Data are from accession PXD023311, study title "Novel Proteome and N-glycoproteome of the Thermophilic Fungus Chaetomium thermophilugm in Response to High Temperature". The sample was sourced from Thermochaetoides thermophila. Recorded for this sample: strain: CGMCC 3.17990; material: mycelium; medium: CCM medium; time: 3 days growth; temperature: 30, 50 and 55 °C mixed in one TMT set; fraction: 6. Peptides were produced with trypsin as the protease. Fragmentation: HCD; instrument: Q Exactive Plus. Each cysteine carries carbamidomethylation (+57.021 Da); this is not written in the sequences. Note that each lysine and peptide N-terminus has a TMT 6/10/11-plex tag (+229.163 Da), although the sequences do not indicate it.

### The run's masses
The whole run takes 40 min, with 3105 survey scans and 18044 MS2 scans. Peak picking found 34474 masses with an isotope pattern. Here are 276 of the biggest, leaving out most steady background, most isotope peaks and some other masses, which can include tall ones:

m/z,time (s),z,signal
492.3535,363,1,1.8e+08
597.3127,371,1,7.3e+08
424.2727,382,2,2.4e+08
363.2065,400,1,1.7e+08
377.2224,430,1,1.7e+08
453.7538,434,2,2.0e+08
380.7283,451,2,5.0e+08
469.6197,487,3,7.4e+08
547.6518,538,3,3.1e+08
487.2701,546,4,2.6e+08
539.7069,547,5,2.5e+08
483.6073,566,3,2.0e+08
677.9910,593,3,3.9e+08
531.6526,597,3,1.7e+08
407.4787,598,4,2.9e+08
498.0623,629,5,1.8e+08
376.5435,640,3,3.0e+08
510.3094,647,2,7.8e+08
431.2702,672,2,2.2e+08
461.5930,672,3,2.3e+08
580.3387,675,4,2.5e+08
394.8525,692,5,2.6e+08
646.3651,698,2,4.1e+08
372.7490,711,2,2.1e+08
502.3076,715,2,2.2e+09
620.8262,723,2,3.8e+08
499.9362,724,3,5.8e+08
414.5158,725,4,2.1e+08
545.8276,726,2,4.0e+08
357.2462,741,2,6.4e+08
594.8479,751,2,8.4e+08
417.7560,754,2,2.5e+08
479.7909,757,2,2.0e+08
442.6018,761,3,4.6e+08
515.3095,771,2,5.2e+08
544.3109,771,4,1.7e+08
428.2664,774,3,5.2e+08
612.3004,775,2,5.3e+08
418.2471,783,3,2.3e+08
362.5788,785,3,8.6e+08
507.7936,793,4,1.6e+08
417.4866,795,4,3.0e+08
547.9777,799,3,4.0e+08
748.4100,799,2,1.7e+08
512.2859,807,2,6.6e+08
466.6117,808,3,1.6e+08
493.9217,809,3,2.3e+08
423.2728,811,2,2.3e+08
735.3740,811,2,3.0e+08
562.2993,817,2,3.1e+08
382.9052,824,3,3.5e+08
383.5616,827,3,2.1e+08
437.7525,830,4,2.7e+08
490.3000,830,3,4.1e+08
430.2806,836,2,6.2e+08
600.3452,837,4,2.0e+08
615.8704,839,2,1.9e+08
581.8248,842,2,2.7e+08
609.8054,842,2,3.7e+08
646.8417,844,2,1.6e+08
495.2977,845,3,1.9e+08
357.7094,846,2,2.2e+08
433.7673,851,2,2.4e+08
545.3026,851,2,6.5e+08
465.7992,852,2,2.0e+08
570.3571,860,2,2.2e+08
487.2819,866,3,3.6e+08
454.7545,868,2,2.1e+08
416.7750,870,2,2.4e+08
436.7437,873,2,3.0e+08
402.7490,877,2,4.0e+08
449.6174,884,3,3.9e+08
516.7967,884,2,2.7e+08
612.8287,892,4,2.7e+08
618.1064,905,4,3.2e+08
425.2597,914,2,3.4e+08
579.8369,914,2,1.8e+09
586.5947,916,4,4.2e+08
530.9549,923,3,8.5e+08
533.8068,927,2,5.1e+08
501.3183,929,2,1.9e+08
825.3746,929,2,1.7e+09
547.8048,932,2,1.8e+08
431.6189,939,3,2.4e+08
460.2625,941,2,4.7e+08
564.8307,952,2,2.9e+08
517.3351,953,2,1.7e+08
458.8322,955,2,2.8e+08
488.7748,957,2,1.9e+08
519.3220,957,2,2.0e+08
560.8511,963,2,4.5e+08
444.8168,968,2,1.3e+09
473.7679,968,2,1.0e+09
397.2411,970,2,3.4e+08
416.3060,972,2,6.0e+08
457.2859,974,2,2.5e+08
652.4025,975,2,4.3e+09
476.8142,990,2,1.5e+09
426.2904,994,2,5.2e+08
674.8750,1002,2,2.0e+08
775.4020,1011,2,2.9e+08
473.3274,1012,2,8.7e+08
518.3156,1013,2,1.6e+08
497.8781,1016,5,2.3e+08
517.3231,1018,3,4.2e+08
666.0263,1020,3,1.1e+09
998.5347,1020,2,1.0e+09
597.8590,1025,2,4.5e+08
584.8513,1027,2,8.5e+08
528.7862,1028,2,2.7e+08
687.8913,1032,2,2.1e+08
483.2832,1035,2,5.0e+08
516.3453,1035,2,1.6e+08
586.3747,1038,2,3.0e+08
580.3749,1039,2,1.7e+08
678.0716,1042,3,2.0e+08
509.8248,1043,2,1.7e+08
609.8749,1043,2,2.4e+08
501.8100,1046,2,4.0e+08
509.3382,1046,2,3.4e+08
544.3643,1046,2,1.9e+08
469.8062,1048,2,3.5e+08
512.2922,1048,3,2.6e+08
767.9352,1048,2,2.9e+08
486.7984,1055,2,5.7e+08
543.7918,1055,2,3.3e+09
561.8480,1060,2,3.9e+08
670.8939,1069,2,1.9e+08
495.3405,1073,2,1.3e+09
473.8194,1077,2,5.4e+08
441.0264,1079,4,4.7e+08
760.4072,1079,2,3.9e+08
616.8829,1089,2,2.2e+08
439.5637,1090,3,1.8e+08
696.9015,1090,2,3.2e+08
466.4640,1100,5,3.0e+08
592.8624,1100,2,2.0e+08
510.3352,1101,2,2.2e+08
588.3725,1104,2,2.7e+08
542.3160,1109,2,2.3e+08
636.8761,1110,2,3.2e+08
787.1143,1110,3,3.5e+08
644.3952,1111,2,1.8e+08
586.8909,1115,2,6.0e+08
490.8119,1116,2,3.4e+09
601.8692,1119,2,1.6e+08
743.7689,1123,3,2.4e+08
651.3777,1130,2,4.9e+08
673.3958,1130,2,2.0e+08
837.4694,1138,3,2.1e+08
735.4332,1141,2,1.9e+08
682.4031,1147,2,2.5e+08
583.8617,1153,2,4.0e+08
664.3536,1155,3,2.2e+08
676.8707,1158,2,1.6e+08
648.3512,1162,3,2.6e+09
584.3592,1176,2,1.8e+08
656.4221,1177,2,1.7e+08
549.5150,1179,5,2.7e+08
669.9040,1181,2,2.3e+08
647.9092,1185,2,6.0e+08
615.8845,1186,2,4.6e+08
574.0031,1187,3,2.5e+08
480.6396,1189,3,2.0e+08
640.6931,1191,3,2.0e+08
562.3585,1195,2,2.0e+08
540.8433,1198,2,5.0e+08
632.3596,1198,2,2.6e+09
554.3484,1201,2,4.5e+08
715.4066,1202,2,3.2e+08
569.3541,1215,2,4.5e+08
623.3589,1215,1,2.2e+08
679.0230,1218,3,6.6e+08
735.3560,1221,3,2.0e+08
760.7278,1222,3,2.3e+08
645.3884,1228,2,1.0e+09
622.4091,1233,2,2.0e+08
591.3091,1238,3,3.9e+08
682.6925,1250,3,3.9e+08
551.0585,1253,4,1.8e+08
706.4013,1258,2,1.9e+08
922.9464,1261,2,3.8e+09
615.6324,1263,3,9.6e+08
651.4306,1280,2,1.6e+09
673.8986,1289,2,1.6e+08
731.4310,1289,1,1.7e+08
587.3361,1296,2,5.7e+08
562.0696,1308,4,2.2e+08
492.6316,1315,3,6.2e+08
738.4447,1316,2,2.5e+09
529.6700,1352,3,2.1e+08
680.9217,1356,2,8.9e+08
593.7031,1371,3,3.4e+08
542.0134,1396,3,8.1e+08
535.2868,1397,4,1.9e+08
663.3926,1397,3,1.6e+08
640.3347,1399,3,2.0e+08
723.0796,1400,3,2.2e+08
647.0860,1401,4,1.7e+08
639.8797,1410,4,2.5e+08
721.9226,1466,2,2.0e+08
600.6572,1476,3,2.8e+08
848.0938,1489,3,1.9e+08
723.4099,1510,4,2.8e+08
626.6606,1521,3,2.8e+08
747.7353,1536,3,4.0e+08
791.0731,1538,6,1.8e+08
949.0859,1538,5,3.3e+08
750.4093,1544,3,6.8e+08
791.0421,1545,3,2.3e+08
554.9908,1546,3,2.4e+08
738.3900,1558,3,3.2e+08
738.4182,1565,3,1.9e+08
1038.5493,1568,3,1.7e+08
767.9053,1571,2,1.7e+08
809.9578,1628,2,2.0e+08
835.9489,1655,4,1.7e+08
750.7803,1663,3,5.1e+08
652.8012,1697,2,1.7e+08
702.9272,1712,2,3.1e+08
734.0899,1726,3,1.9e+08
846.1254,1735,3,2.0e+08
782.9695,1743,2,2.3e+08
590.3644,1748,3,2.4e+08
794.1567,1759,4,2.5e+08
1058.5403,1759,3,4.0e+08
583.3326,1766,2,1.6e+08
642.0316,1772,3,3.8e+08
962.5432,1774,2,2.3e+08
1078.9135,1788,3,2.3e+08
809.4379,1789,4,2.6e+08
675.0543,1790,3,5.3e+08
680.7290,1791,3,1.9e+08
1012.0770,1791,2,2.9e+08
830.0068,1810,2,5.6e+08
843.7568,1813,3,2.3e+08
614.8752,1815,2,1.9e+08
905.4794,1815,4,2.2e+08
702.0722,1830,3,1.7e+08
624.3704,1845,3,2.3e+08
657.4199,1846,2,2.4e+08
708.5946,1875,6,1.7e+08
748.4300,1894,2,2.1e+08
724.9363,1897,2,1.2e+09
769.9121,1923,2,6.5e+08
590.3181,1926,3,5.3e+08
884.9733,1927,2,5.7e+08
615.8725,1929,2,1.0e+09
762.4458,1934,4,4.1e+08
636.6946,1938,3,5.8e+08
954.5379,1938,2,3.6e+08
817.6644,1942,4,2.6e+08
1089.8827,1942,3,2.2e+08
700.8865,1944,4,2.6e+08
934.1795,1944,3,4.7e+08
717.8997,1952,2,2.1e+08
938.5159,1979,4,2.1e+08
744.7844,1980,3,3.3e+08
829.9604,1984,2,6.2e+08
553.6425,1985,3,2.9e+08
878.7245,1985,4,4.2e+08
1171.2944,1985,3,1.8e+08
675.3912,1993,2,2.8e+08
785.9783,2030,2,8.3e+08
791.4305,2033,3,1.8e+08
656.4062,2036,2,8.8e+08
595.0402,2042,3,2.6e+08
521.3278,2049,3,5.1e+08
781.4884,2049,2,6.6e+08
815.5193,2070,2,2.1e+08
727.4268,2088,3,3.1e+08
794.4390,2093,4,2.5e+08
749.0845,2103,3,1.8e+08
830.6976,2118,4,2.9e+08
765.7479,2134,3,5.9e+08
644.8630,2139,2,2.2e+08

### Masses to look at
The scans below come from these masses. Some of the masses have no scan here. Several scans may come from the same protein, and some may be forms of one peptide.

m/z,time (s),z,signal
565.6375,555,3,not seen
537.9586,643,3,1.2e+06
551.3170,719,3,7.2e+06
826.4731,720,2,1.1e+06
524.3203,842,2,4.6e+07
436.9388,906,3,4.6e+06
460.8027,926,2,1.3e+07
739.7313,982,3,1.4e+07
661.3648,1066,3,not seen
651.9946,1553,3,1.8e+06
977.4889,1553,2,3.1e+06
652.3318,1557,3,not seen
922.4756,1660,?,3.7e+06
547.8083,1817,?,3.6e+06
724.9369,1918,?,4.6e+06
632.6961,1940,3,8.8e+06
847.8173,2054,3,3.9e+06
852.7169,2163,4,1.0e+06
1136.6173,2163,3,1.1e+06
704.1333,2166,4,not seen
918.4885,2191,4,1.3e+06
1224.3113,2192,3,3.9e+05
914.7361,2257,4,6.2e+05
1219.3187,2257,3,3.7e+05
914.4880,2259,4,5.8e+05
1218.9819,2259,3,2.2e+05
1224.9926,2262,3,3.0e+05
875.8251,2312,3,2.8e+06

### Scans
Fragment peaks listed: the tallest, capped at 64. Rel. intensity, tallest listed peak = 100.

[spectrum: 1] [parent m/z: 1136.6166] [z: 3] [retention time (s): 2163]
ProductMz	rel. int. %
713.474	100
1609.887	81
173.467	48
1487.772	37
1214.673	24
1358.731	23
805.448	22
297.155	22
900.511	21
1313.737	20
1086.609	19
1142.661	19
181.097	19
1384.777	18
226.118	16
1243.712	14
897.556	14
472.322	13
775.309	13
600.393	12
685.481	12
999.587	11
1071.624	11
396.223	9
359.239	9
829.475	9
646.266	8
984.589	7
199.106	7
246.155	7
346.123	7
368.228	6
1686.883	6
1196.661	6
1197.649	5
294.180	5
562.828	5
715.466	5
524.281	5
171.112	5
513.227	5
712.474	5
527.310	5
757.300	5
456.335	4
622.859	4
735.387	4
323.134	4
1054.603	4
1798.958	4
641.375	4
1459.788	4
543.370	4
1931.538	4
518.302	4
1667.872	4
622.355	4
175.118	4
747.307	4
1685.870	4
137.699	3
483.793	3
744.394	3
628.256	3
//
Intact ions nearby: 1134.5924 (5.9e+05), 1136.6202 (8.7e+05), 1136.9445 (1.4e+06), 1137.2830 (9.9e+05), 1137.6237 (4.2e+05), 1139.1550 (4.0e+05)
Fragment matches: 175.118 -> y1 +R; 246.155 -> y2 +A; 359.239 -> y3 +L; 472.322 -> y4 +I; 829.475 -> y7 +DLE; 900.511 -> y8 +A; 999.587 -> y9 +V; 1086.609 -> y10 +S; 1214.673 -> y11 +Q; 1313.737 -> y12 +V; 1384.777 -> y13 +A; 1609.887 -> y15 +PQ; 805.448 -> y15(2+); 456.335 -> b2 +LL; 543.370 -> b3 +S; 600.393 -> b4 +G; 713.474 -> b5 +L; 897.556 -> b7 +PS; 984.589 -> b8 +S; 1071.624 -> b9 +S; 1142.661 -> b10 +A; 1243.712 -> b11 +T; 1358.731 -> b12 +D; 1487.772 -> b13 +E; 1685.870 -> b15 +PT; 1798.958 -> b16 +I; 1196.661 -> y11-H2O; 1197.649 -> y11-NH3; 1667.872 -> b15-H2O; 685.481 -> a5; 1459.788 -> a13; 171.112 -> GL internal; 181.097 -> PT-H2O internal; 199.106 -> PT internal; 226.118 -> PQ internal; 297.155 -> PQA internal; 346.123 -> TDE internal; 396.223 -> PQAV internal; 524.281 -> PQAVQ internal; 1686.883 -> b15+i
Interpretation: LLSGLPSSSATDEPTIPQAVQSVADLEILAR
Probability: 99%

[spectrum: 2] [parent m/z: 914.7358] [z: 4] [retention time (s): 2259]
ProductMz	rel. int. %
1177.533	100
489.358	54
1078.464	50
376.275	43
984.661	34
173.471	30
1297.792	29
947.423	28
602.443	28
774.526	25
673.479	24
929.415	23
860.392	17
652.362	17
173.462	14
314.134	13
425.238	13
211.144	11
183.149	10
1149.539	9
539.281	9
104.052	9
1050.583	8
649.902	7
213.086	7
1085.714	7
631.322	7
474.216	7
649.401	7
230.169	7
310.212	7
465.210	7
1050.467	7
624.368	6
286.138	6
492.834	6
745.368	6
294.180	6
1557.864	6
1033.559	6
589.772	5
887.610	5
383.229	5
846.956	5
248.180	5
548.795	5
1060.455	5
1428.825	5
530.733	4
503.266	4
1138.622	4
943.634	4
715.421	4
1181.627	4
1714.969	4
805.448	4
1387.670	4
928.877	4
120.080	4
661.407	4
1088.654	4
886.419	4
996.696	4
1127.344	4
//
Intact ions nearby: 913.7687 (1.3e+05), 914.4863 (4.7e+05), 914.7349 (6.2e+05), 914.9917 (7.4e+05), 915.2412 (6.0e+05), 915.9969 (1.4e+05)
Fragment matches: 376.275 -> y1 +K; 489.358 -> y2 +L; 602.443 -> y3 +I; 673.479 -> y4 +A; 774.526 -> y5 +T; 887.610 -> y6 +L; 984.661 -> y7 +P; 492.834 -> y7(2+); 1085.714 -> y8 +T; 1297.792 -> y10 +PD; 649.401 -> y10(2+); 1428.825 -> y11 +M; 1557.864 -> y12 +E; 503.266 -> b3 +GES; 631.322 -> b5 +GA; 745.368 -> b6 +N; 860.392 -> b7 +D; 947.423 -> b8 +S; 1078.464 -> b9 +M; 1177.533 -> b10 +V; 1387.670 -> b12 +PL; 929.415 -> b8-H2O; 1060.455 -> b9-H2O; 1050.467 -> a9; 1149.539 -> a10; 183.149 -> PL-CO internal; 211.144 -> PL internal; 213.086 -> PD internal; 286.138 -> GVE internal; 310.212 -> VPL internal; 314.134 -> PDT internal; 383.229 -> PLTA internal; 425.238 -> PLVD internal; 539.281 -> PLVDN internal; 652.362 -> PLVDNL internal; 104.052 -> Imm-M; 230.169 -> tag ion; 649.902 -> y10(2+)+i
Interpretation: GESGANDSMVPLVDNLLGVEMPDTPLTAILK at M+1
Probability: 55%
Alternatives: GESGANDSMVPLVDN(deam)LLGVEMPDTPLTAILK, probability 45%

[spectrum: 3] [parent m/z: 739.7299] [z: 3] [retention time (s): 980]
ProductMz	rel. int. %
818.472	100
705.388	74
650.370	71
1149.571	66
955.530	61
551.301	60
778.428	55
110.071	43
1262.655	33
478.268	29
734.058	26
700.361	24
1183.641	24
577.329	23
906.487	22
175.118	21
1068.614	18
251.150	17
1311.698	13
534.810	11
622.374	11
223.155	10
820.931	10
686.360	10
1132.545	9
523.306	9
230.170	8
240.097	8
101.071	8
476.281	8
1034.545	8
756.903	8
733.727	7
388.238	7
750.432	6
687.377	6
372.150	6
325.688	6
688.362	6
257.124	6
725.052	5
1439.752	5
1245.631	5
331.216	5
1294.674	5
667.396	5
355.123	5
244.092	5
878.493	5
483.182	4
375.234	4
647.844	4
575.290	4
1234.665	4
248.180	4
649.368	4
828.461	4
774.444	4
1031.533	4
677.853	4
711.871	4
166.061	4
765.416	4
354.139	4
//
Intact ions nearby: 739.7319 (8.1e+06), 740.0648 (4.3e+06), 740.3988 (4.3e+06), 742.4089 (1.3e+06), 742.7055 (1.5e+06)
Fragment matches: 175.118 -> y1 +R; 375.234 -> y3 +TV; 476.281 -> y4 +T; 577.329 -> y5 +T; 705.388 -> y6 +Q; 818.472 -> y7 +L; 955.530 -> y8 +H; 478.268 -> y8(2+); 1068.614 -> y9 +L; 534.810 -> y9(2+); 1183.641 -> y10 +D; 1311.698 -> y11 +Q; 1439.752 -> y12 +Q; 331.216 -> b1 +T; 388.238 -> b2 +G; 551.301 -> b3 +Y; 650.370 -> b4 +V; 778.428 -> b5 +Q; 906.487 -> b6 +Q; 1034.545 -> b7 +Q; 1149.571 -> b8 +D; 1262.655 -> b9 +L; 700.361 -> b10(2+) +H; 756.903 -> b11(2+) +L; 820.931 -> b12(2+) +Q; 687.377 -> y6-H2O; 688.362 -> y6-NH3; 1294.674 -> y11-NH3; 647.844 -> y11-NH3(2+); 711.871 -> y12-NH3(2+); 1132.545 -> b8-NH3; 1245.631 -> b9-NH3; 523.306 -> a3; 622.374 -> a4; 750.432 -> a5; 878.493 -> a6; 1234.665 -> a9; 733.727 -> parent-H2O(3+); 734.058 -> parent-NH3(3+); 223.155 -> LH-CO internal; 244.092 -> QD internal; 251.150 -> LH internal; 257.124 -> QQ internal; 372.150 -> QQD internal; 101.071 -> Imm-Q; 110.071 -> Imm-H; 230.170 -> tag ion
Interpretation: TGYVQQQDLHLQTTTVR
Probability: 99%

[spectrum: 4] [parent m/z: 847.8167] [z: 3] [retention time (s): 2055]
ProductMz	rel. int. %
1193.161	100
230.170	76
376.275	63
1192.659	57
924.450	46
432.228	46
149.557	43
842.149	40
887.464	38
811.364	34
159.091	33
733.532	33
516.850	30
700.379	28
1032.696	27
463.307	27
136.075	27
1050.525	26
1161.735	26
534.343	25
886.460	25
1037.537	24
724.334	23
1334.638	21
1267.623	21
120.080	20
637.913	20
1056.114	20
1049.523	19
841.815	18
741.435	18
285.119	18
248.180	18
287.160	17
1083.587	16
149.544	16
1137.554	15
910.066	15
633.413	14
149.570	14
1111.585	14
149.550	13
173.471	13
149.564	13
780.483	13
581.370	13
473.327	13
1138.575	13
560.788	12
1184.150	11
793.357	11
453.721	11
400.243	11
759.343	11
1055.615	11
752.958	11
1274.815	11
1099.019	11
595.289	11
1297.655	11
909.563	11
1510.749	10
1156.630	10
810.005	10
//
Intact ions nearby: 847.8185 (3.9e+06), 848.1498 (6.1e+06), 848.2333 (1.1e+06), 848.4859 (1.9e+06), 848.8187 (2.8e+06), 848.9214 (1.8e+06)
Fragment matches: 376.275 -> y1 +K; 733.532 -> y2 +K; 1032.696 -> y4 +WL; 516.850 -> y4(2+); 1161.735 -> y5 +E; 581.370 -> y5(2+); 1274.815 -> y6 +I; 637.913 -> y6(2+); 752.958 -> y8(2+) +TE; 909.563 -> y11(2+) +SLL; 1055.615 -> y13(2+) +YE; 432.228 -> b2 +SD; 595.289 -> b3 +Y; 724.334 -> b4 +E; 811.364 -> b5 +S; 924.450 -> b6 +L; 1037.537 -> b7 +L; 1138.575 -> b8 +T; 1267.623 -> b9 +E; 1083.587 -> b14(2+); 793.357 -> b5-H2O; 841.815 -> parent-H2O(3+); 842.149 -> parent-NH3(3+); 136.075 -> Imm-Y; 159.091 -> Imm-W; 230.170 -> tag ion; 910.066 -> y11(2+)+i; 1056.114 -> y13(2+)+i
Interpretation: SDYESLLTEIEWLKK
Probability: 99%

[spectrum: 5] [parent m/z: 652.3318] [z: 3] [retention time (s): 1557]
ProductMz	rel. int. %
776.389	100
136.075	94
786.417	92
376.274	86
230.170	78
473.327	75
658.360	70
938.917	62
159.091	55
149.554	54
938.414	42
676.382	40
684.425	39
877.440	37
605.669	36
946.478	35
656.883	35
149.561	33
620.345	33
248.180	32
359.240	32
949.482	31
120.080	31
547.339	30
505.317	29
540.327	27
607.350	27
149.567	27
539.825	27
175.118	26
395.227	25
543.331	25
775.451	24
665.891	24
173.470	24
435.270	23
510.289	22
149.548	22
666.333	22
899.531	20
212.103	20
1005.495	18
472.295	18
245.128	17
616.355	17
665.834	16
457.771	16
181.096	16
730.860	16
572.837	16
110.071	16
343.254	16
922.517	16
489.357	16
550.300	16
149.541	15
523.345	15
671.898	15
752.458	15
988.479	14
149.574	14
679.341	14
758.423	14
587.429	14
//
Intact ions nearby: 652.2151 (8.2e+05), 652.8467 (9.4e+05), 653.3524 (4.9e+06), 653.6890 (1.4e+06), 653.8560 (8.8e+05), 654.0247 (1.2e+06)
Fragment matches: 175.118 -> y1 +R; 435.270 -> y3 +FI; 550.300 -> y4 +D; 679.341 -> y5 +E; 776.389 -> y6 +P; 877.440 -> y7 +T; 1005.495 -> y8 +Q; 343.254 -> b1 +L; 472.295 -> b2 +E; 543.331 -> b3 +A; 658.360 -> b4 +D; 786.417 -> b5 +Q; 949.482 -> b6 +Y; 988.479 -> y8-NH3; 758.423 -> a5; 120.080 -> Imm-F; 136.075 -> Imm-Y; 230.170 -> tag ion
Interpretation: LEADQYQTPEDFIR at M+1
Probability: 99%

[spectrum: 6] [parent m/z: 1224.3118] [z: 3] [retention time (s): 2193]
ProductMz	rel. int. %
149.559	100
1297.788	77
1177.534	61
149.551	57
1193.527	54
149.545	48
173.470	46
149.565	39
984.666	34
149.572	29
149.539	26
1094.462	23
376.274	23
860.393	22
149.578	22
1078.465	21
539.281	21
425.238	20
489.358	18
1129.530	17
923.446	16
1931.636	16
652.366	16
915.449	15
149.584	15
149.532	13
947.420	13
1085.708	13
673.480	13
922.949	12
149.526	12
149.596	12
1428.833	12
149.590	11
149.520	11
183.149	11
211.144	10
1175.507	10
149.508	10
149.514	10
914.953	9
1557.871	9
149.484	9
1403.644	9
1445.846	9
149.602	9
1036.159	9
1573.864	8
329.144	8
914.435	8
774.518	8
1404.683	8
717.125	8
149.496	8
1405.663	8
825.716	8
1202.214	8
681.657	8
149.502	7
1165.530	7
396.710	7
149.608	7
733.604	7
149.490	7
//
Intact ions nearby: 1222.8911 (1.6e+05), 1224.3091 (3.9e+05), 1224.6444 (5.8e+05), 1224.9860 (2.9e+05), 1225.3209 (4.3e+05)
Fragment matches: 376.274 -> y1 +K; 489.358 -> y2 +L; 673.480 -> y4 +AI; 774.518 -> y5 +T; 984.666 -> y7 +PL; 1085.708 -> y8 +T; 1297.788 -> y10 +PD; 1428.833 -> y11 +M; 1557.871 -> y12 +E; 860.393 -> b7; 947.420 -> b8 +S; 1094.462 -> b9 +M(ox); 1193.527 -> b10 +V; 1129.530 -> b10-CH4SO; 1175.507 -> b10-H2O; 1165.530 -> a10; 329.144 -> VDN internal; 425.238 -> PLVD internal; 539.281 -> PLVDN internal; 652.366 -> PLVDNL internal
Interpretation: GESGANDSM(ox)VPLVDNLLGVEMPDTPLTAILK
Probability: 90%

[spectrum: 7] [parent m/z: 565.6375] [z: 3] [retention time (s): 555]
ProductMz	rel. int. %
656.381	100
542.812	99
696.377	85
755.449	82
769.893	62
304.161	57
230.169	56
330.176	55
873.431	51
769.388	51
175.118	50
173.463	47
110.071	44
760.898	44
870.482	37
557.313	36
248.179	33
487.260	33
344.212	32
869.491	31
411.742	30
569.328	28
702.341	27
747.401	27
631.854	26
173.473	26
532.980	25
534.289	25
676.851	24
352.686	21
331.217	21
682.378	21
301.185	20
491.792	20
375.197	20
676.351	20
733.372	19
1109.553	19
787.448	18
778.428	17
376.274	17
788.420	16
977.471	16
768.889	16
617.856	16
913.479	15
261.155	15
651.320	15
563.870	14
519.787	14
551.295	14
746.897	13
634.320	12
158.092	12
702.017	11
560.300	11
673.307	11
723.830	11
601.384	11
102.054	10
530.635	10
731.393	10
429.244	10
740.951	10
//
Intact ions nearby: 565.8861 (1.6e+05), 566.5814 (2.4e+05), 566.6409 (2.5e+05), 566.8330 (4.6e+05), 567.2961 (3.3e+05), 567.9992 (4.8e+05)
Fragment matches: 175.118 -> y1 +R; 304.161 -> y2 +E; 873.431 -> y7; 676.351 -> y11(2+); 344.212 -> b1 +N; 569.328 -> b3 +PQ; 411.742 -> b5(2+) +PR; 631.854 -> b9(2+); 696.377 -> b10(2+) +E; 760.898 -> b11(2+) +E; 158.092 -> y1-NH3; 1109.553 -> y9-NH3; 102.054 -> Imm-E; 230.169 -> tag ion; 676.851 -> y11(2+)+i
Interpretation: NPQPRPLTEEER
Probability: 99%

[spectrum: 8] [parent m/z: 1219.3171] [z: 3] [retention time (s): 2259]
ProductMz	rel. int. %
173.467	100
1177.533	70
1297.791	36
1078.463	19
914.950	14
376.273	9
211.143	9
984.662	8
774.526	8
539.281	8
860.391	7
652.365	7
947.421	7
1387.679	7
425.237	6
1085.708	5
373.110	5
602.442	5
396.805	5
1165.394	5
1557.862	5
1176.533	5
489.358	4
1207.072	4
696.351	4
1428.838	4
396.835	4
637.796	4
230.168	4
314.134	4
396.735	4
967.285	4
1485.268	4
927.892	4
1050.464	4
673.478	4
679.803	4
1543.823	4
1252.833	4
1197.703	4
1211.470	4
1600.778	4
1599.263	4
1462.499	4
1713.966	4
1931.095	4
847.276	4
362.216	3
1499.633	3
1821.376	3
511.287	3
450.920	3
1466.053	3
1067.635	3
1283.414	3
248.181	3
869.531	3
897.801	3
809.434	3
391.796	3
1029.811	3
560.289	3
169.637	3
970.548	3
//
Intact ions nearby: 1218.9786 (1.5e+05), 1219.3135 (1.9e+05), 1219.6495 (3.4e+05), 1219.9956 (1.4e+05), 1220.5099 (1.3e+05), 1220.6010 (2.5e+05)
Fragment matches: 376.273 -> y1 +K; 489.358 -> y2 +L; 602.442 -> y3 +I; 673.478 -> y4 +A; 774.526 -> y5 +T; 984.662 -> y7 +PL; 1085.708 -> y8 +T; 1297.791 -> y10 +PD; 1428.838 -> y11 +M; 1557.862 -> y12 +E; 1713.966 -> y14 +GV; 560.289 -> b4; 860.391 -> b7 +AND; 947.421 -> b8 +S; 1078.463 -> b9 +M; 1177.533 -> b10 +V; 1387.679 -> b12 +PL; 1050.464 -> a9; 211.143 -> PL internal; 314.134 -> PDT internal; 425.237 -> PLVD internal; 539.281 -> PLVDN internal; 652.365 -> PLVDNL internal; 230.168 -> tag ion
Interpretation: GESGANDSMVPLVDNLLGVEMPDTPLTAILK at M+1
Probability: 99%

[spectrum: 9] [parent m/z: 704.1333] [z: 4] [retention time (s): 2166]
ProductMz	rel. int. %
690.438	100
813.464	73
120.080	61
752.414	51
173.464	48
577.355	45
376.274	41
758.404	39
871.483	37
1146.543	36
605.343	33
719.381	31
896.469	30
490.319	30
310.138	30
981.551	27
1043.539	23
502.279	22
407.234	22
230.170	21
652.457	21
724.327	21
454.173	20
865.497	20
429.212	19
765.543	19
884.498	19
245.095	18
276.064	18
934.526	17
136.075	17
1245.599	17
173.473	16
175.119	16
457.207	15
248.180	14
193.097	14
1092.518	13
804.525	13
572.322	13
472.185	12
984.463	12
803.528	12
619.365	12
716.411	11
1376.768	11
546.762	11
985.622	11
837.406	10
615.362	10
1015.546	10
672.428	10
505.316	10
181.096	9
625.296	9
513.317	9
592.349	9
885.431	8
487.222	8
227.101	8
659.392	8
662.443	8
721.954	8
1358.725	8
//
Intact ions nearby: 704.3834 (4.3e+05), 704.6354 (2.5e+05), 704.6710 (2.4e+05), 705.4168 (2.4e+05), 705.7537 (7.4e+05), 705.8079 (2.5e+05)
Fragment matches: 175.119 -> y1 +R; 502.279 -> y4 +PVM; 615.362 -> y5 +L; 716.411 -> y6 +T; 813.464 -> y7 +P; 407.234 -> y7(2+); 884.498 -> y8 +A; 981.551 -> y9 +P; 719.381 -> y13(2+); 490.319 -> b2 +LF; 577.355 -> b3 +S; 690.438 -> b4 +I; 934.526 -> b6 +PM(ox); 1376.768 -> b10; 672.428 -> b4-H2O; 662.443 -> a4; 310.138 -> PPD internal; 457.207 -> PPDF internal; 487.222 -> PM(ox)LE internal; 625.296 -> PPDFPA internal; 120.080 -> Imm-F; 230.170 -> tag ion
Interpretation: LFSIPM(ox)LESLPPDFPAPTLPVMR
Probability: 99%

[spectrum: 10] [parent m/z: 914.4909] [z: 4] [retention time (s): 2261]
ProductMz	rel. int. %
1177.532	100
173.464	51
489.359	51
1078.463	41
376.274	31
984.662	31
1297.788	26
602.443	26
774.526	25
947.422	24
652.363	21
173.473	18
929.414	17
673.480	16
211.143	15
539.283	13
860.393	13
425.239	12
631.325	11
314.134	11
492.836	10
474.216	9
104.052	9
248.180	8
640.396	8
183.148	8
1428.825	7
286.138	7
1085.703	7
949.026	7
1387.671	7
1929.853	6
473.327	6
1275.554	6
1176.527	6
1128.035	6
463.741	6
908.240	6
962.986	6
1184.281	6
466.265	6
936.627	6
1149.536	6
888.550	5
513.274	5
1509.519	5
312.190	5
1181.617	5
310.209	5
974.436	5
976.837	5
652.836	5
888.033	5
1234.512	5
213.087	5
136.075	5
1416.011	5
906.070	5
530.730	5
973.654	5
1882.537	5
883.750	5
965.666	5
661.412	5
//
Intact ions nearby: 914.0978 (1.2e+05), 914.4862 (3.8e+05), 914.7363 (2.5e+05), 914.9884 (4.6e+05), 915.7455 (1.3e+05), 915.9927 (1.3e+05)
Against scan 6, this peptide measures about 15.98 Da lighter. Shared peaks include scan 6's y1, y2, y4, y5, y7, y8, y10 and y11. Moved by the same mass: scan 6's b9 to 1078.463, b10 to 1177.532.
Fragment matches: 376.274 -> y1 +K; 489.359 -> y2 +L; 602.443 -> y3 +I; 673.480 -> y4 +A; 774.526 -> y5 +T; 984.662 -> y7 +PL; 492.836 -> y7(2+); 1085.703 -> y8 +T; 1297.788 -> y10 +PD; 1428.825 -> y11 +M; 631.325 -> b5; 860.393 -> b7 +ND; 947.422 -> b8 +S; 1078.463 -> b9 +M; 1177.532 -> b10 +V; 1387.671 -> b12 +PL; 640.396 -> y10-H2O(2+); 929.414 -> b8-H2O; 1149.536 -> a10; 183.148 -> PL-CO internal; 211.143 -> PL internal; 213.087 -> PD internal; 286.138 -> GVE internal; 310.209 -> VPL internal; 312.190 -> TPL internal; 314.134 -> PDT internal; 425.239 -> PLVD internal; 539.283 -> PLVDN internal; 652.363 -> PLVDNL internal; 104.052 -> Imm-M
Interpretation: GESGANDSMVPLVDNLLGVEMPDTPLTAILK
Probability: 99%

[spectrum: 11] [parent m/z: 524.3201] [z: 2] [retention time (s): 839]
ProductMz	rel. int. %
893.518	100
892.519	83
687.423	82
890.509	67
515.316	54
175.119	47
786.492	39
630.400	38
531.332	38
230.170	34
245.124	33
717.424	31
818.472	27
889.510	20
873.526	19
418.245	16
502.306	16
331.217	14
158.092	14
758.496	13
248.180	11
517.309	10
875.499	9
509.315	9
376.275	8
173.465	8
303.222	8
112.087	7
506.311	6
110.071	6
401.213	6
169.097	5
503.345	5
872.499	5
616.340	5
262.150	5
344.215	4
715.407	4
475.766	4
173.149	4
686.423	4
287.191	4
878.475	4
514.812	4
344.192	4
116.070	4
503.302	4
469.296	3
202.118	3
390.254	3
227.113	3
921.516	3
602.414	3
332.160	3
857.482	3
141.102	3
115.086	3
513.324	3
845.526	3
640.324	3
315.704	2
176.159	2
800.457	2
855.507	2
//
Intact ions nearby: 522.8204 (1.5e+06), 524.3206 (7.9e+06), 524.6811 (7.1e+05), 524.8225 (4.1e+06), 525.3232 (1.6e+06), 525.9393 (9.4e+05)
Fragment matches: 175.119 -> y1 +R; 262.150 -> y2 +S; 517.309 -> y5 +VGV; 717.424 -> y7 +SL; 331.217 -> b1 +T; 418.245 -> b2 +S; 531.332 -> b3 +L; 630.400 -> b4 +V; 687.423 -> b5 +G; 786.492 -> b6 +V; 873.526 -> b7 +S; 158.092 -> y1-NH3; 245.124 -> y2-NH3; 344.192 -> y3-NH3; 401.213 -> y4-NH3; 513.324 -> b3-H2O; 855.507 -> b7-H2O; 303.222 -> a1; 390.254 -> a2; 758.496 -> a6; 845.526 -> a7; 515.316 -> parent-H2O(2+); 112.087 -> Imm-R-NH3; 230.170 -> tag ion
Interpretation: TSLVGVSR
Probability: 99%

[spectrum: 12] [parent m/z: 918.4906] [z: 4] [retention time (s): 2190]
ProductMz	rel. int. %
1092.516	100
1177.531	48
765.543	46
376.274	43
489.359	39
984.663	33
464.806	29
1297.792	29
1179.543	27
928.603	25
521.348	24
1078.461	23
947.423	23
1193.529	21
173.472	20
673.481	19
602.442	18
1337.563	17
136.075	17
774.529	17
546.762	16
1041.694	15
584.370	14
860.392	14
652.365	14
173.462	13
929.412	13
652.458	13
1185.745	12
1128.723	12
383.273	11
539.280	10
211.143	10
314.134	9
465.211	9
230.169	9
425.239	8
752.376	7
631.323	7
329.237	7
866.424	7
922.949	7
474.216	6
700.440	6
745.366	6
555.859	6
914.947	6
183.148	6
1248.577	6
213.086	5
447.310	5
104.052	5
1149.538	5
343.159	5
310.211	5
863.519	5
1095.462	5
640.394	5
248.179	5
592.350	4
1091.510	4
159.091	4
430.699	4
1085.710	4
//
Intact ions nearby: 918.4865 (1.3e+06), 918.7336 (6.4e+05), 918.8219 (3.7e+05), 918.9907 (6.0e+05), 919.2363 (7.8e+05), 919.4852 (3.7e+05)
The same neutral mass as scan 6, in a different charge state and at about the same time. A modification may sit on another residue here, which would move the fragments between the two sites. Recurring here: that scan's b8, y1, y2, y4, y5, y7, y8 and y10.
Fragment matches: 376.274 -> y1 +K; 489.359 -> y2 +L; 602.442 -> y3 +I; 673.481 -> y4 +A; 774.529 -> y5 +T; 984.663 -> y7 +PL; 1085.710 -> y8 +T; 1297.792 -> y10 +PD; 631.323 -> b5; 745.366 -> b6 +N; 860.392 -> b7 +D; 947.423 -> b8 +S; 1078.461 -> b9 +M; 1177.531 -> b10 +V; 640.394 -> y10-H2O(2+); 929.412 -> b8-H2O; 1149.538 -> a10; 310.211 -> VPL internal; 314.134 -> PDT internal; 343.159 -> DNL internal; 425.239 -> PLVD internal; 539.280 -> PLVDN internal; 652.365 -> PLVDNL internal; 104.052 -> Imm-M; 230.169 -> tag ion
Interpretation: GESGANDSMVPLVDNLLGVEM(ox)PDTPLTAILK
Probability: 90%

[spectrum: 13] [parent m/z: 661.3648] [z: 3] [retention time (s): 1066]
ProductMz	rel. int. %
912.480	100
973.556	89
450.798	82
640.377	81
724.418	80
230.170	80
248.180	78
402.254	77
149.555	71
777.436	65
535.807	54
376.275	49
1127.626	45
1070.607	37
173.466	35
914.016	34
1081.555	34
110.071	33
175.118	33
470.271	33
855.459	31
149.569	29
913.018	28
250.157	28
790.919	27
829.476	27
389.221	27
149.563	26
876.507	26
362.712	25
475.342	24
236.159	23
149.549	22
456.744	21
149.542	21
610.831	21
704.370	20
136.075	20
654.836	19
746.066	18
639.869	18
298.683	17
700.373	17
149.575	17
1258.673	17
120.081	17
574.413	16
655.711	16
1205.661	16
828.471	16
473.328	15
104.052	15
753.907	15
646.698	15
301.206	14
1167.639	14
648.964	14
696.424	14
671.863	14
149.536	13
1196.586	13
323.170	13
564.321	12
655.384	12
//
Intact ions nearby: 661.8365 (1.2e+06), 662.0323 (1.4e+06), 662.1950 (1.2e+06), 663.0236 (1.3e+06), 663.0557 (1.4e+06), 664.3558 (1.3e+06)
Fragment matches: 175.118 -> y1 +R; 470.271 -> y4 +PTP; 640.377 -> y6 +GL; 777.436 -> y7 +H; 389.221 -> y7(2+); 876.507 -> y8 +V; 973.556 -> y9 +P; 1070.607 -> y10 +P; 535.807 -> y10(2+); 1127.626 -> y11 +G; 564.321 -> y11(2+); 1258.673 -> y12 +M; 790.919 -> y15(2+) +PPQ; 301.206 -> b1 +A; 402.254 -> b2 +T; 724.418 -> b5 +PPQ; 855.459 -> b6 +M; 912.480 -> b7 +G; 1205.661 -> b10 +PPV; 671.863 -> b11(2+) +H; 700.373 -> b12(2+) +G; 696.424 -> a5; 323.170 -> PPQ internal; 104.052 -> Imm-M; 110.071 -> Imm-H; 230.170 -> tag ion
Interpretation: ATPPQMGPPVHGLPTPR
Probability: 99%

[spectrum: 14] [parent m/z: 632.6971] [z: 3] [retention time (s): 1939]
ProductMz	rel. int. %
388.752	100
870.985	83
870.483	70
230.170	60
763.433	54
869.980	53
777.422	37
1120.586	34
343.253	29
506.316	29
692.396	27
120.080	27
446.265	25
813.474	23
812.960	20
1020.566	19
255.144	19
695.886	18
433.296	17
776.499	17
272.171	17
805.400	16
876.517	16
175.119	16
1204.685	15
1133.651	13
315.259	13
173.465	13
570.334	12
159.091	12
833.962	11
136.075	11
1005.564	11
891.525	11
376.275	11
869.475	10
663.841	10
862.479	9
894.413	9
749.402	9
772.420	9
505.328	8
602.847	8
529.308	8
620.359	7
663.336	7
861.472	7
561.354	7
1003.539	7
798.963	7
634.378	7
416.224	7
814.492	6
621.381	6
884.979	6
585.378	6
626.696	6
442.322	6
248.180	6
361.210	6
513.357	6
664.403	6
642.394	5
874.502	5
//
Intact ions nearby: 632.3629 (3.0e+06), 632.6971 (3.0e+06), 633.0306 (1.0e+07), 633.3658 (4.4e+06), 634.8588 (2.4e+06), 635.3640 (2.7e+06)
Fragment matches: 175.119 -> y1 +R; 272.171 -> y2 +P; 776.499 -> y4 +FK; 388.752 -> y4(2+); 891.525 -> y5 +D; 446.265 -> y5(2+); 1020.566 -> y6 +E; 1133.651 -> y7 +I; 1204.685 -> y8 +A; 602.847 -> y8(2+); 695.886 -> y9(2+) +W; 777.422 -> y10(2+) +Y; 343.253 -> b1 +L; 506.316 -> b2 +Y; 692.396 -> b3 +W; 763.433 -> b4 +A; 876.517 -> b5 +I; 1005.564 -> b6 +E; 1120.586 -> b7 +D; 812.960 -> b9(2+) +FK; 255.144 -> y2-NH3; 874.502 -> y5-NH3; 1003.539 -> y6-NH3; 315.259 -> a1; 664.403 -> a3; 626.696 -> parent-H2O(3+); 620.359 -> DFK internal; 749.402 -> EDFK internal; 120.080 -> Imm-F; 136.075 -> Imm-Y; 159.091 -> Imm-W; 230.170 -> tag ion
Interpretation: LYWAIEDFKPR
Probability: 99%

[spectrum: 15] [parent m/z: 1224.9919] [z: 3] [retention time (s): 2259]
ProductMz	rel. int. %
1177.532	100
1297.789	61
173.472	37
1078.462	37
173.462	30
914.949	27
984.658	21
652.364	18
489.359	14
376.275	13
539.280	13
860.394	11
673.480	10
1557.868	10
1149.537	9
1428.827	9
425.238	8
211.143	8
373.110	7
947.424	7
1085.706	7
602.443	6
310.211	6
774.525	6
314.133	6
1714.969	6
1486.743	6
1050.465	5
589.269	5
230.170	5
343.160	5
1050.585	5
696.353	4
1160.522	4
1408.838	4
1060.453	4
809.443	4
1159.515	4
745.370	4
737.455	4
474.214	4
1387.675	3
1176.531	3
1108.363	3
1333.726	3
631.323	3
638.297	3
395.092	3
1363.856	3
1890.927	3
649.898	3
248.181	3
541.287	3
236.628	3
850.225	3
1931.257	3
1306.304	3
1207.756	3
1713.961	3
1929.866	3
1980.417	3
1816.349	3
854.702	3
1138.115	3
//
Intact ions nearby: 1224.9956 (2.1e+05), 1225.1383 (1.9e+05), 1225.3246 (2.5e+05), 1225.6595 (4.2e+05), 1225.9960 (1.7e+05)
Fragment matches: 376.275 -> y1 +K; 489.359 -> y2 +L; 602.443 -> y3 +I; 673.480 -> y4 +A; 774.525 -> y5 +T; 984.658 -> y7 +PL; 1085.706 -> y8 +T; 1297.789 -> y10 +PD; 631.323 -> b5; 745.370 -> b6 +N; 860.394 -> b7 +D; 947.424 -> b8 +S; 1078.462 -> b9 +M; 1177.532 -> b10 +V; 1387.675 -> b12 +PL; 1486.743 -> b13 +V; 1060.453 -> b9-H2O; 1159.515 -> b10-H2O; 1050.465 -> a9; 1149.537 -> a10; 211.143 -> PL internal; 310.211 -> VPL internal; 314.133 -> PDT internal; 343.160 -> DNL internal; 425.238 -> PLVD internal; 539.280 -> PLVDN internal; 652.364 -> PLVDNL internal; 230.170 -> tag ion; 1160.522 -> b10-H2O+i
Interpretation: GESGANDSMVPLVDNLLGVEM(ox)PDTPLTAILK at M+2
Probability: 90%

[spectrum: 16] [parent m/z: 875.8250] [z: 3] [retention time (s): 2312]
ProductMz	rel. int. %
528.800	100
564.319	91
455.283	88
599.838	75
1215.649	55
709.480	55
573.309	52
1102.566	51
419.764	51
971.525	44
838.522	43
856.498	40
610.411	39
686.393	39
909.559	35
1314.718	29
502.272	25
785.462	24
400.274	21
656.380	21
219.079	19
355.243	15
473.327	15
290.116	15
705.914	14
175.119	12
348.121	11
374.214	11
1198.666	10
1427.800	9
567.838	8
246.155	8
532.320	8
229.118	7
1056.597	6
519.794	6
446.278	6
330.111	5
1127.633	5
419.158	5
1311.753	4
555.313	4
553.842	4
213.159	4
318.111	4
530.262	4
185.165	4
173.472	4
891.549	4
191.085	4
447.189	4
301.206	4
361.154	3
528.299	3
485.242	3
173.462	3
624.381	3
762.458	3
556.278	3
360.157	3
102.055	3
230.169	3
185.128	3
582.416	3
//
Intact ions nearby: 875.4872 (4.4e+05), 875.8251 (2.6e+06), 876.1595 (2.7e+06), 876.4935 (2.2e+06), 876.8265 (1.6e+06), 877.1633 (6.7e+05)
Fragment matches: 175.119 -> y1 +R; 246.155 -> y2 +A; 374.214 -> y3 +Q; 502.272 -> y4 +Q; 573.309 -> y5 +A; 686.393 -> y6 +L; 785.462 -> y7 +V; 856.498 -> y8 +A; 971.525 -> y9 +D; 1102.566 -> y10 +M; 1215.649 -> y11 +I; 1314.718 -> y12 +V; 1427.800 -> y13 +L; 301.206 -> b1 +A; 400.274 -> b2 +V; 610.411 -> b4 +PI; 709.480 -> b5 +V; 838.522 -> b6 +E; 909.559 -> b7 +A; 1056.597 -> b8 +M(ox); 1127.633 -> b9 +A; 1198.666 -> b10 +A; 1311.753 -> b11 +L; 485.242 -> y4-NH3; 556.278 -> y5-NH3; 891.549 -> b7-H2O; 582.416 -> a4; 185.128 -> AL internal; 185.165 -> IV-CO internal; 191.085 -> AM(ox)-CO internal; 213.159 -> IV internal; 219.079 -> AM(ox) internal; 229.118 -> VE internal; 290.116 -> AM(ox)A internal; 318.111 -> MDA internal; 330.111 -> EAM(ox)-H2O internal; 348.121 -> EAM(ox) internal; 360.157 -> IMD internal; 361.154 -> AM(ox)AA internal; 419.158 -> EAM(ox)A internal; 447.189 -> VEAM(ox) internal; 102.055 -> Imm-E; 230.169 -> tag ion
Interpretation: AVPIVEAM(ox)AALVIMDAVLAQQAR
Probability: 99%

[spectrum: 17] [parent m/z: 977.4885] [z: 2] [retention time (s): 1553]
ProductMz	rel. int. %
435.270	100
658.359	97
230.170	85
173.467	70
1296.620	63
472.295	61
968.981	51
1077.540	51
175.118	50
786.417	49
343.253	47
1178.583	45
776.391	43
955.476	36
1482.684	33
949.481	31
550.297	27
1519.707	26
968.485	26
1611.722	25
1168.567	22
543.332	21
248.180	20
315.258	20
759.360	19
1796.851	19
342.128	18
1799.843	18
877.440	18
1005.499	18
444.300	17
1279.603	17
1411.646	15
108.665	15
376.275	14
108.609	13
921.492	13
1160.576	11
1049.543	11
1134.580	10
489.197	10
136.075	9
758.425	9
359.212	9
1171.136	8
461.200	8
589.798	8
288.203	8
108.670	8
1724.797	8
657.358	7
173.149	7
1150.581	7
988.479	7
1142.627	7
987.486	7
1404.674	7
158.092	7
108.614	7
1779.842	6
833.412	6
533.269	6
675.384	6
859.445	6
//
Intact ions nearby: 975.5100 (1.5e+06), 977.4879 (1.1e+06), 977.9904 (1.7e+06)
Fragment matches: 175.118 -> y1 +R; 288.203 -> y2 +I; 435.270 -> y3 +F; 550.297 -> y4 +D; 776.391 -> y6 +PE; 877.440 -> y7 +T; 1005.499 -> y8 +Q; 1168.567 -> y9 +Y; 1296.620 -> y10 +Q; 1411.646 -> y11 +D; 1482.684 -> y12 +A; 1611.722 -> y13 +E; 343.253 -> b1 +L; 472.295 -> b2 +E; 543.332 -> b3 +A; 658.359 -> b4 +D; 786.417 -> b5 +Q; 949.481 -> b6 +Y; 1077.540 -> b7 +Q; 1178.583 -> b8 +T; 1404.674 -> b10 +PE; 1519.707 -> b11 +D; 158.092 -> y1-NH3; 533.269 -> y4-NH3; 759.360 -> y6-NH3; 987.486 -> y8-H2O; 988.479 -> y8-NH3; 1279.603 -> y10-NH3; 1160.576 -> b8-H2O; 315.258 -> a1; 444.300 -> a2; 758.425 -> a5; 921.492 -> a6; 1049.543 -> a7; 968.485 -> parent-H2O(2+); 968.981 -> parent-NH3(2+); 342.128 -> PED internal; 489.197 -> PEDF internal; 136.075 -> Imm-Y; 230.170 -> tag ion
Interpretation: LEADQYQTPEDFIR
Probability: 99%

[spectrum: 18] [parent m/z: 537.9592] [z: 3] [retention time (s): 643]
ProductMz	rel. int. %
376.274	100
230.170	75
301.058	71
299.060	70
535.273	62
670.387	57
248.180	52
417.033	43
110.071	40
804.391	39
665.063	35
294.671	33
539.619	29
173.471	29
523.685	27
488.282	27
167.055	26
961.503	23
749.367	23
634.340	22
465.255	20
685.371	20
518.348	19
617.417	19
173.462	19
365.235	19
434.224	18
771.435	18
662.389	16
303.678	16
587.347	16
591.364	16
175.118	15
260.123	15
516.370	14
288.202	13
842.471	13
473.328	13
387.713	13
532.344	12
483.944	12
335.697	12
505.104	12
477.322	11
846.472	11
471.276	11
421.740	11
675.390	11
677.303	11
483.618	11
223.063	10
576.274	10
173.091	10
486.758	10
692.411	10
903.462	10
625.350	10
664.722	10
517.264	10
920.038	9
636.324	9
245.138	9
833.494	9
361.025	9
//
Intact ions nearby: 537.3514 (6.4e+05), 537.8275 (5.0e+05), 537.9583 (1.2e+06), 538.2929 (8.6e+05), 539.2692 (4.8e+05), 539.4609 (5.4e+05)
Fragment matches: nothing assigned
Interpretation: no peptide assigned

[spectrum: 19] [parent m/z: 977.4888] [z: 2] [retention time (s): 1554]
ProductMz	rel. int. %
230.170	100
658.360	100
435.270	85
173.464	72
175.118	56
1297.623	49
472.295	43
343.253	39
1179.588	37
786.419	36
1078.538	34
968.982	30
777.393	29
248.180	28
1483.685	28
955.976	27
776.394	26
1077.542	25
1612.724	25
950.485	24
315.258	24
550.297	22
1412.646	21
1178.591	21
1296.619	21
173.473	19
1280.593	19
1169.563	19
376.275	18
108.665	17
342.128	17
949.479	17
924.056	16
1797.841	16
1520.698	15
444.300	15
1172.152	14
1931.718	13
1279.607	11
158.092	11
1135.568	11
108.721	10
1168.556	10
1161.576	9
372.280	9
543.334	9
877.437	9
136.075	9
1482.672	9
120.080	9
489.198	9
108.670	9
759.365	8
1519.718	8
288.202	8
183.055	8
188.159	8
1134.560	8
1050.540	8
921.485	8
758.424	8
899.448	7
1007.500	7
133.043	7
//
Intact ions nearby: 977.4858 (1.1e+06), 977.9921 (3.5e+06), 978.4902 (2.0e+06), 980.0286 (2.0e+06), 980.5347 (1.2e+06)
Same precursor as scan 17 and at about the same time. The peaks in common include scan 17's y2, y3, y4, y6, y7, y9, y10 and y12.
Fragment matches: 175.118 -> y1 +R; 288.202 -> y2 +I; 435.270 -> y3 +F; 550.297 -> y4 +D; 776.394 -> y6 +PE; 877.437 -> y7 +T; 1168.556 -> y9 +YQ; 1296.619 -> y10 +Q; 1482.672 -> y12 +AD; 343.253 -> b1 +L; 472.295 -> b2 +E; 543.334 -> b3 +A; 658.360 -> b4 +D; 786.419 -> b5 +Q; 949.479 -> b6 +Y; 1077.542 -> b7 +Q; 1178.591 -> b8 +T; 1519.718 -> b11 +PED; 158.092 -> y1-NH3; 759.365 -> y6-NH3; 1279.607 -> y10-NH3; 1161.576 -> b8-NH3; 315.258 -> a1; 444.300 -> a2; 758.424 -> a5; 921.485 -> a6; 968.982 -> parent-NH3(2+); 342.128 -> PED internal; 489.198 -> PEDF internal; 120.080 -> Imm-F; 136.075 -> Imm-Y; 230.170 -> tag ion
Interpretation: LEADQYQTPEDFIR
Probability: 99%

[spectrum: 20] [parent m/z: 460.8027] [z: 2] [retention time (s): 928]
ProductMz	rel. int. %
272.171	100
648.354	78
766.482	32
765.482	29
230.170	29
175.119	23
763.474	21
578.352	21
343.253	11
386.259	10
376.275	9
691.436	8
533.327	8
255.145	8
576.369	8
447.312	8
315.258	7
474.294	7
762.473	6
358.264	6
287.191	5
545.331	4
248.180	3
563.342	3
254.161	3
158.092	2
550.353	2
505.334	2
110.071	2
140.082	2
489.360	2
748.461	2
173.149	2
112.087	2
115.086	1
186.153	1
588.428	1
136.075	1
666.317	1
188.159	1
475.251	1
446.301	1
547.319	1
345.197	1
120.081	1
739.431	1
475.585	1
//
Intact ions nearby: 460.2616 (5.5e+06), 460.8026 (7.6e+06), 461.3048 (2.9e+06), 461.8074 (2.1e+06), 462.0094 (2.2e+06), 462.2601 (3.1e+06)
Fragment matches: nothing assigned
Interpretation: unassigned

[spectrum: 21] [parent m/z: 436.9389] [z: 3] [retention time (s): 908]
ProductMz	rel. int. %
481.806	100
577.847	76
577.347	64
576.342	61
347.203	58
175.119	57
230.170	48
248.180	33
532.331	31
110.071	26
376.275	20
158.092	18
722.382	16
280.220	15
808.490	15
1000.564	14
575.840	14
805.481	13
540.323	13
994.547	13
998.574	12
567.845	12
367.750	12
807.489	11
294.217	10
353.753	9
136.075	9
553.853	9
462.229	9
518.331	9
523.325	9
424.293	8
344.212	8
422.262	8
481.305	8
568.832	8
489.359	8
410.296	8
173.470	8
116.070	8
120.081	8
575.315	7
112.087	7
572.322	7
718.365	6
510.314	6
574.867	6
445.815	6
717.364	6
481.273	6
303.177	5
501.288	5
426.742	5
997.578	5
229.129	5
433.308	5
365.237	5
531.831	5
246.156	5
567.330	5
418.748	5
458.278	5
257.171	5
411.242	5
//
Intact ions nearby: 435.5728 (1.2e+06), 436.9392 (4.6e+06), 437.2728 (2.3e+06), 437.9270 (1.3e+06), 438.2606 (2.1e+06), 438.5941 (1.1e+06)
Fragment matches: 175.119 -> y1 +R; 246.156 -> y2 +A; 347.203 -> y3 +T; 462.229 -> y4 +D; 575.315 -> y5 +L; 722.382 -> y6 +F; 294.217 -> b1(2+) +K; 367.750 -> b2(2+) +F; 424.293 -> b3(2+) +L; 481.806 -> b4(2+) +D; 532.331 -> b5(2+) +T; 567.845 -> b6(2+) +A; 158.092 -> y1-NH3; 229.129 -> y2-NH3; 523.325 -> b5-H2O(2+); 112.087 -> Imm-R-NH3; 120.081 -> Imm-F; 230.170 -> tag ion
Interpretation: KFLDTAR
Probability: 99%

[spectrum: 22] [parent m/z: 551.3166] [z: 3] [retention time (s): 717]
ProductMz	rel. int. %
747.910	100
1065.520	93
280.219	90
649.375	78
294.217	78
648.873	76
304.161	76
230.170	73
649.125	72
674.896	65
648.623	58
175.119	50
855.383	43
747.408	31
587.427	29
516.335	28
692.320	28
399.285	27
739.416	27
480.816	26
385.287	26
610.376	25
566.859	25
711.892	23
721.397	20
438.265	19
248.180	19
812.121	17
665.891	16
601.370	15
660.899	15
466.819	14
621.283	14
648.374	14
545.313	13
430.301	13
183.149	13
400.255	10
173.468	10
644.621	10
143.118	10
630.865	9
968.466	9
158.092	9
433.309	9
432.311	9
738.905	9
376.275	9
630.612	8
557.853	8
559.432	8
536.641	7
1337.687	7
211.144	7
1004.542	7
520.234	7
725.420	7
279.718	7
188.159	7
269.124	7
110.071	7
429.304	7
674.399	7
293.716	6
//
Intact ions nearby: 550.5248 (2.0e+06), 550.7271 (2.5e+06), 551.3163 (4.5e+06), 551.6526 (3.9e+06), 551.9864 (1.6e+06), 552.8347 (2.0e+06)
Fragment matches: 175.119 -> y1 +R; 304.161 -> y2 +E; 520.234 -> y4 +SE; 621.283 -> y5 +T; 692.320 -> y6 +A; 855.383 -> y7 +Y; 968.466 -> y8 +I; 1065.520 -> y9 +P; 587.427 -> b1 +K; 294.217 -> b1(2+); 399.285 -> b3(2+) +PI; 480.816 -> b4(2+) +Y; 516.335 -> b5(2+) +A; 566.859 -> b6(2+) +T; 610.376 -> b7(2+) +S; 674.896 -> b8(2+) +E; 739.416 -> b9(2+) +E; 158.092 -> y1-NH3; 557.853 -> b6-H2O(2+); 601.370 -> b7-H2O(2+); 665.891 -> b8-H2O(2+); 559.432 -> a1; 545.313 -> parent-H2O(3+); 183.149 -> PI-CO internal; 211.144 -> PI internal; 230.170 -> tag ion
Interpretation: KPIYATSEER
Probability: 99%

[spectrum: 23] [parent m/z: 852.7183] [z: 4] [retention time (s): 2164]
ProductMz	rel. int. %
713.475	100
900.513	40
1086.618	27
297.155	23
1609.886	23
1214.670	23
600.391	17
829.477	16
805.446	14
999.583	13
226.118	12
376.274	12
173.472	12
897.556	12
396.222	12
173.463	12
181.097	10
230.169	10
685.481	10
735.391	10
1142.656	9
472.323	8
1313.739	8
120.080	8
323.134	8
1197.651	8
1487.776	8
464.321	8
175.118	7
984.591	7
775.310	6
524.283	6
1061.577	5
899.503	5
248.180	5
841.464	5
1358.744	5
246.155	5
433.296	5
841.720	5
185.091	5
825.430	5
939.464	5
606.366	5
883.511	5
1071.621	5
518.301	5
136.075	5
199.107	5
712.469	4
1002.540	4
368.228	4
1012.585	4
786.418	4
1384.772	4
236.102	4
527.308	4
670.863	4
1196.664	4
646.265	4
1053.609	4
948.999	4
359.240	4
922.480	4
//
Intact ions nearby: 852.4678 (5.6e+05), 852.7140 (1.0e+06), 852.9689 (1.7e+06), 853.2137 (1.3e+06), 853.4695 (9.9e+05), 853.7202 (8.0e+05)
The same neutral mass as scan 1, at another charge and at about the same time. The peaks in common include scan 1's y8, y9, y10, y11, y12, y13, y15 and y15(2+).
Fragment matches: 175.118 -> y1 +R; 246.155 -> y2 +A; 359.240 -> y3 +L; 472.323 -> y4 +I; 829.477 -> y7 +DLE; 900.513 -> y8 +A; 999.583 -> y9 +V; 1086.618 -> y10 +S; 1214.670 -> y11 +Q; 1313.739 -> y12 +V; 1384.772 -> y13 +A; 1609.886 -> y15 +PQ; 805.446 -> y15(2+); 600.391 -> b4; 713.475 -> b5 +L; 897.556 -> b7 +PS; 984.591 -> b8 +S; 1071.621 -> b9 +S; 1142.656 -> b10 +A; 1358.744 -> b12 +TD; 1487.776 -> b13 +E; 1196.664 -> y11-H2O; 1197.651 -> y11-NH3; 1053.609 -> b9-H2O; 685.481 -> a5; 181.097 -> PT-H2O internal; 185.091 -> PS internal; 199.107 -> PT internal; 226.118 -> PQ internal; 297.155 -> PQA internal; 396.222 -> PQAV internal; 524.283 -> PQAVQ internal; 230.169 -> tag ion
Interpretation: LLSGLPSSSATDEPTIPQAVQSVADLEILAR
Probability: 99%

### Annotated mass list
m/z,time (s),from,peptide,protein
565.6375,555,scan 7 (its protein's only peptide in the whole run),NPQPRPLTEEER,Cyclin-dependent kinases regulatory subunit (G0SCV6) (rests on one peptide)
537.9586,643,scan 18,no label,-
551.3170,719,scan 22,KPIYATSEER,Putative sequence-specific DNA binding protein (G0S429)
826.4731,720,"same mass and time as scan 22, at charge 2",KPIYATSEER,Putative sequence-specific DNA binding protein (G0S429)
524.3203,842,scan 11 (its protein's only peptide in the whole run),TSLVGVSR,HCR1 (rests on one peptide)
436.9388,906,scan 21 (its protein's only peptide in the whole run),KFLDTAR,Uncharacterized protein (G0S2X0) (rests on one peptide)
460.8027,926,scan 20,no label,-
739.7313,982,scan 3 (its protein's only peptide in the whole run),TGYVQQQDLHLQTTTVR,Putative ATP-binding cassette (ABC) transporter protein (G0S9N5) (rests on one peptide)
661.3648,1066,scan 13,ATPPQMGPPVHGLPTPR,Putative sequence-specific DNA binding protein (G0S429)
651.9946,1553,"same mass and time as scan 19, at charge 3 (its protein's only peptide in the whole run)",LEADQYQTPEDFIR,histone acetyltransferase (G0SCB2) (rests on one peptide)
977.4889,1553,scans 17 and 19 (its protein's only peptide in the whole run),LEADQYQTPEDFIR,histone acetyltransferase (G0SCB2) (rests on one peptide)
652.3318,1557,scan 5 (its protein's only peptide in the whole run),LEADQYQTPEDFIR at M+1,histone acetyltransferase (G0SCB2) (rests on one peptide)
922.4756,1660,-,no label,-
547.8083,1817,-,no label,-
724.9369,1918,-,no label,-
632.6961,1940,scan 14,LYWAIEDFKPR,Aldehyde dehydrogenase (G0S999)
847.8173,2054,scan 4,SDYESLLTEIEWLKK,Aldehyde dehydrogenase (G0S999)
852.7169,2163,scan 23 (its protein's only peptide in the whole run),LLSGLPSSSATDEPTIPQAVQSVADLEILAR,Hmp-phosphate kinase (HMP-P kinase)-like protein (G0SFM3) (rests on one peptide)
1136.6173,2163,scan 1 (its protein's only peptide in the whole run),LLSGLPSSSATDEPTIPQAVQSVADLEILAR,Hmp-phosphate kinase (HMP-P kinase)-like protein (G0SFM3) (rests on one peptide)
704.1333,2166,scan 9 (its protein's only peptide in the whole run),LFSIPM(ox)LESLPPDFPAPTLPVMR,Glutathione S-transferase kappa (G0RZH4) (rests on one peptide)
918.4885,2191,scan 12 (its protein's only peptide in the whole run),GESGANDSMVPLVDNLLGVEM(ox)PDTPLTAILK,"Indoleamine 2,3-dioxygenase-like protein (G0SDG5) (rests on one peptide)"
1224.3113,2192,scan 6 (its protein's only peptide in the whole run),GESGANDSM(ox)VPLVDNLLGVEMPDTPLTAILK,"Indoleamine 2,3-dioxygenase-like protein (G0SDG5) (rests on one peptide)"
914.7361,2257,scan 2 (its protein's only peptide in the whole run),GESGANDSMVPLVDNLLGVEMPDTPLTAILK at M+1 (uncertain),"Indoleamine 2,3-dioxygenase-like protein (G0SDG5) (rests on one peptide)"
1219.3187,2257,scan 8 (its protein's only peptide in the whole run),GESGANDSMVPLVDNLLGVEMPDTPLTAILK at M+1,"Indoleamine 2,3-dioxygenase-like protein (G0SDG5) (rests on one peptide)"
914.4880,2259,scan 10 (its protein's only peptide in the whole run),GESGANDSMVPLVDNLLGVEMPDTPLTAILK,"Indoleamine 2,3-dioxygenase-like protein (G0SDG5) (rests on one peptide)"
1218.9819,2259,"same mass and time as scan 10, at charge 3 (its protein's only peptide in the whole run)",GESGANDSMVPLVDNLLGVEMPDTPLTAILK,"Indoleamine 2,3-dioxygenase-like protein (G0SDG5) (rests on one peptide)"
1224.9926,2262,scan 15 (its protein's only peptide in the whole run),GESGANDSMVPLVDNLLGVEM(ox)PDTPLTAILK at M+2,"Indoleamine 2,3-dioxygenase-like protein (G0SDG5) (rests on one peptide)"
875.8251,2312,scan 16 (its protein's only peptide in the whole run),AVPIVEAM(ox)AALVIMDAVLAQQAR,Chorismate synthase (G0S202) (rests on one peptide)

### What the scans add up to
- Scans 4 and 14: 2 peptides of Aldehyde dehydrogenase (CTHT_0045070, G0S999, Chaetomium thermophilum). These scans cover residues 43-53 and 65-79 of its 508 residues.
- Scans 13 and 22: 2 peptides of Putative sequence-specific DNA binding protein (CTHT_0022340, G0S429, Chaetomium thermophilum). These scans cover residues 71-80 and 262-278 of its 405 residues.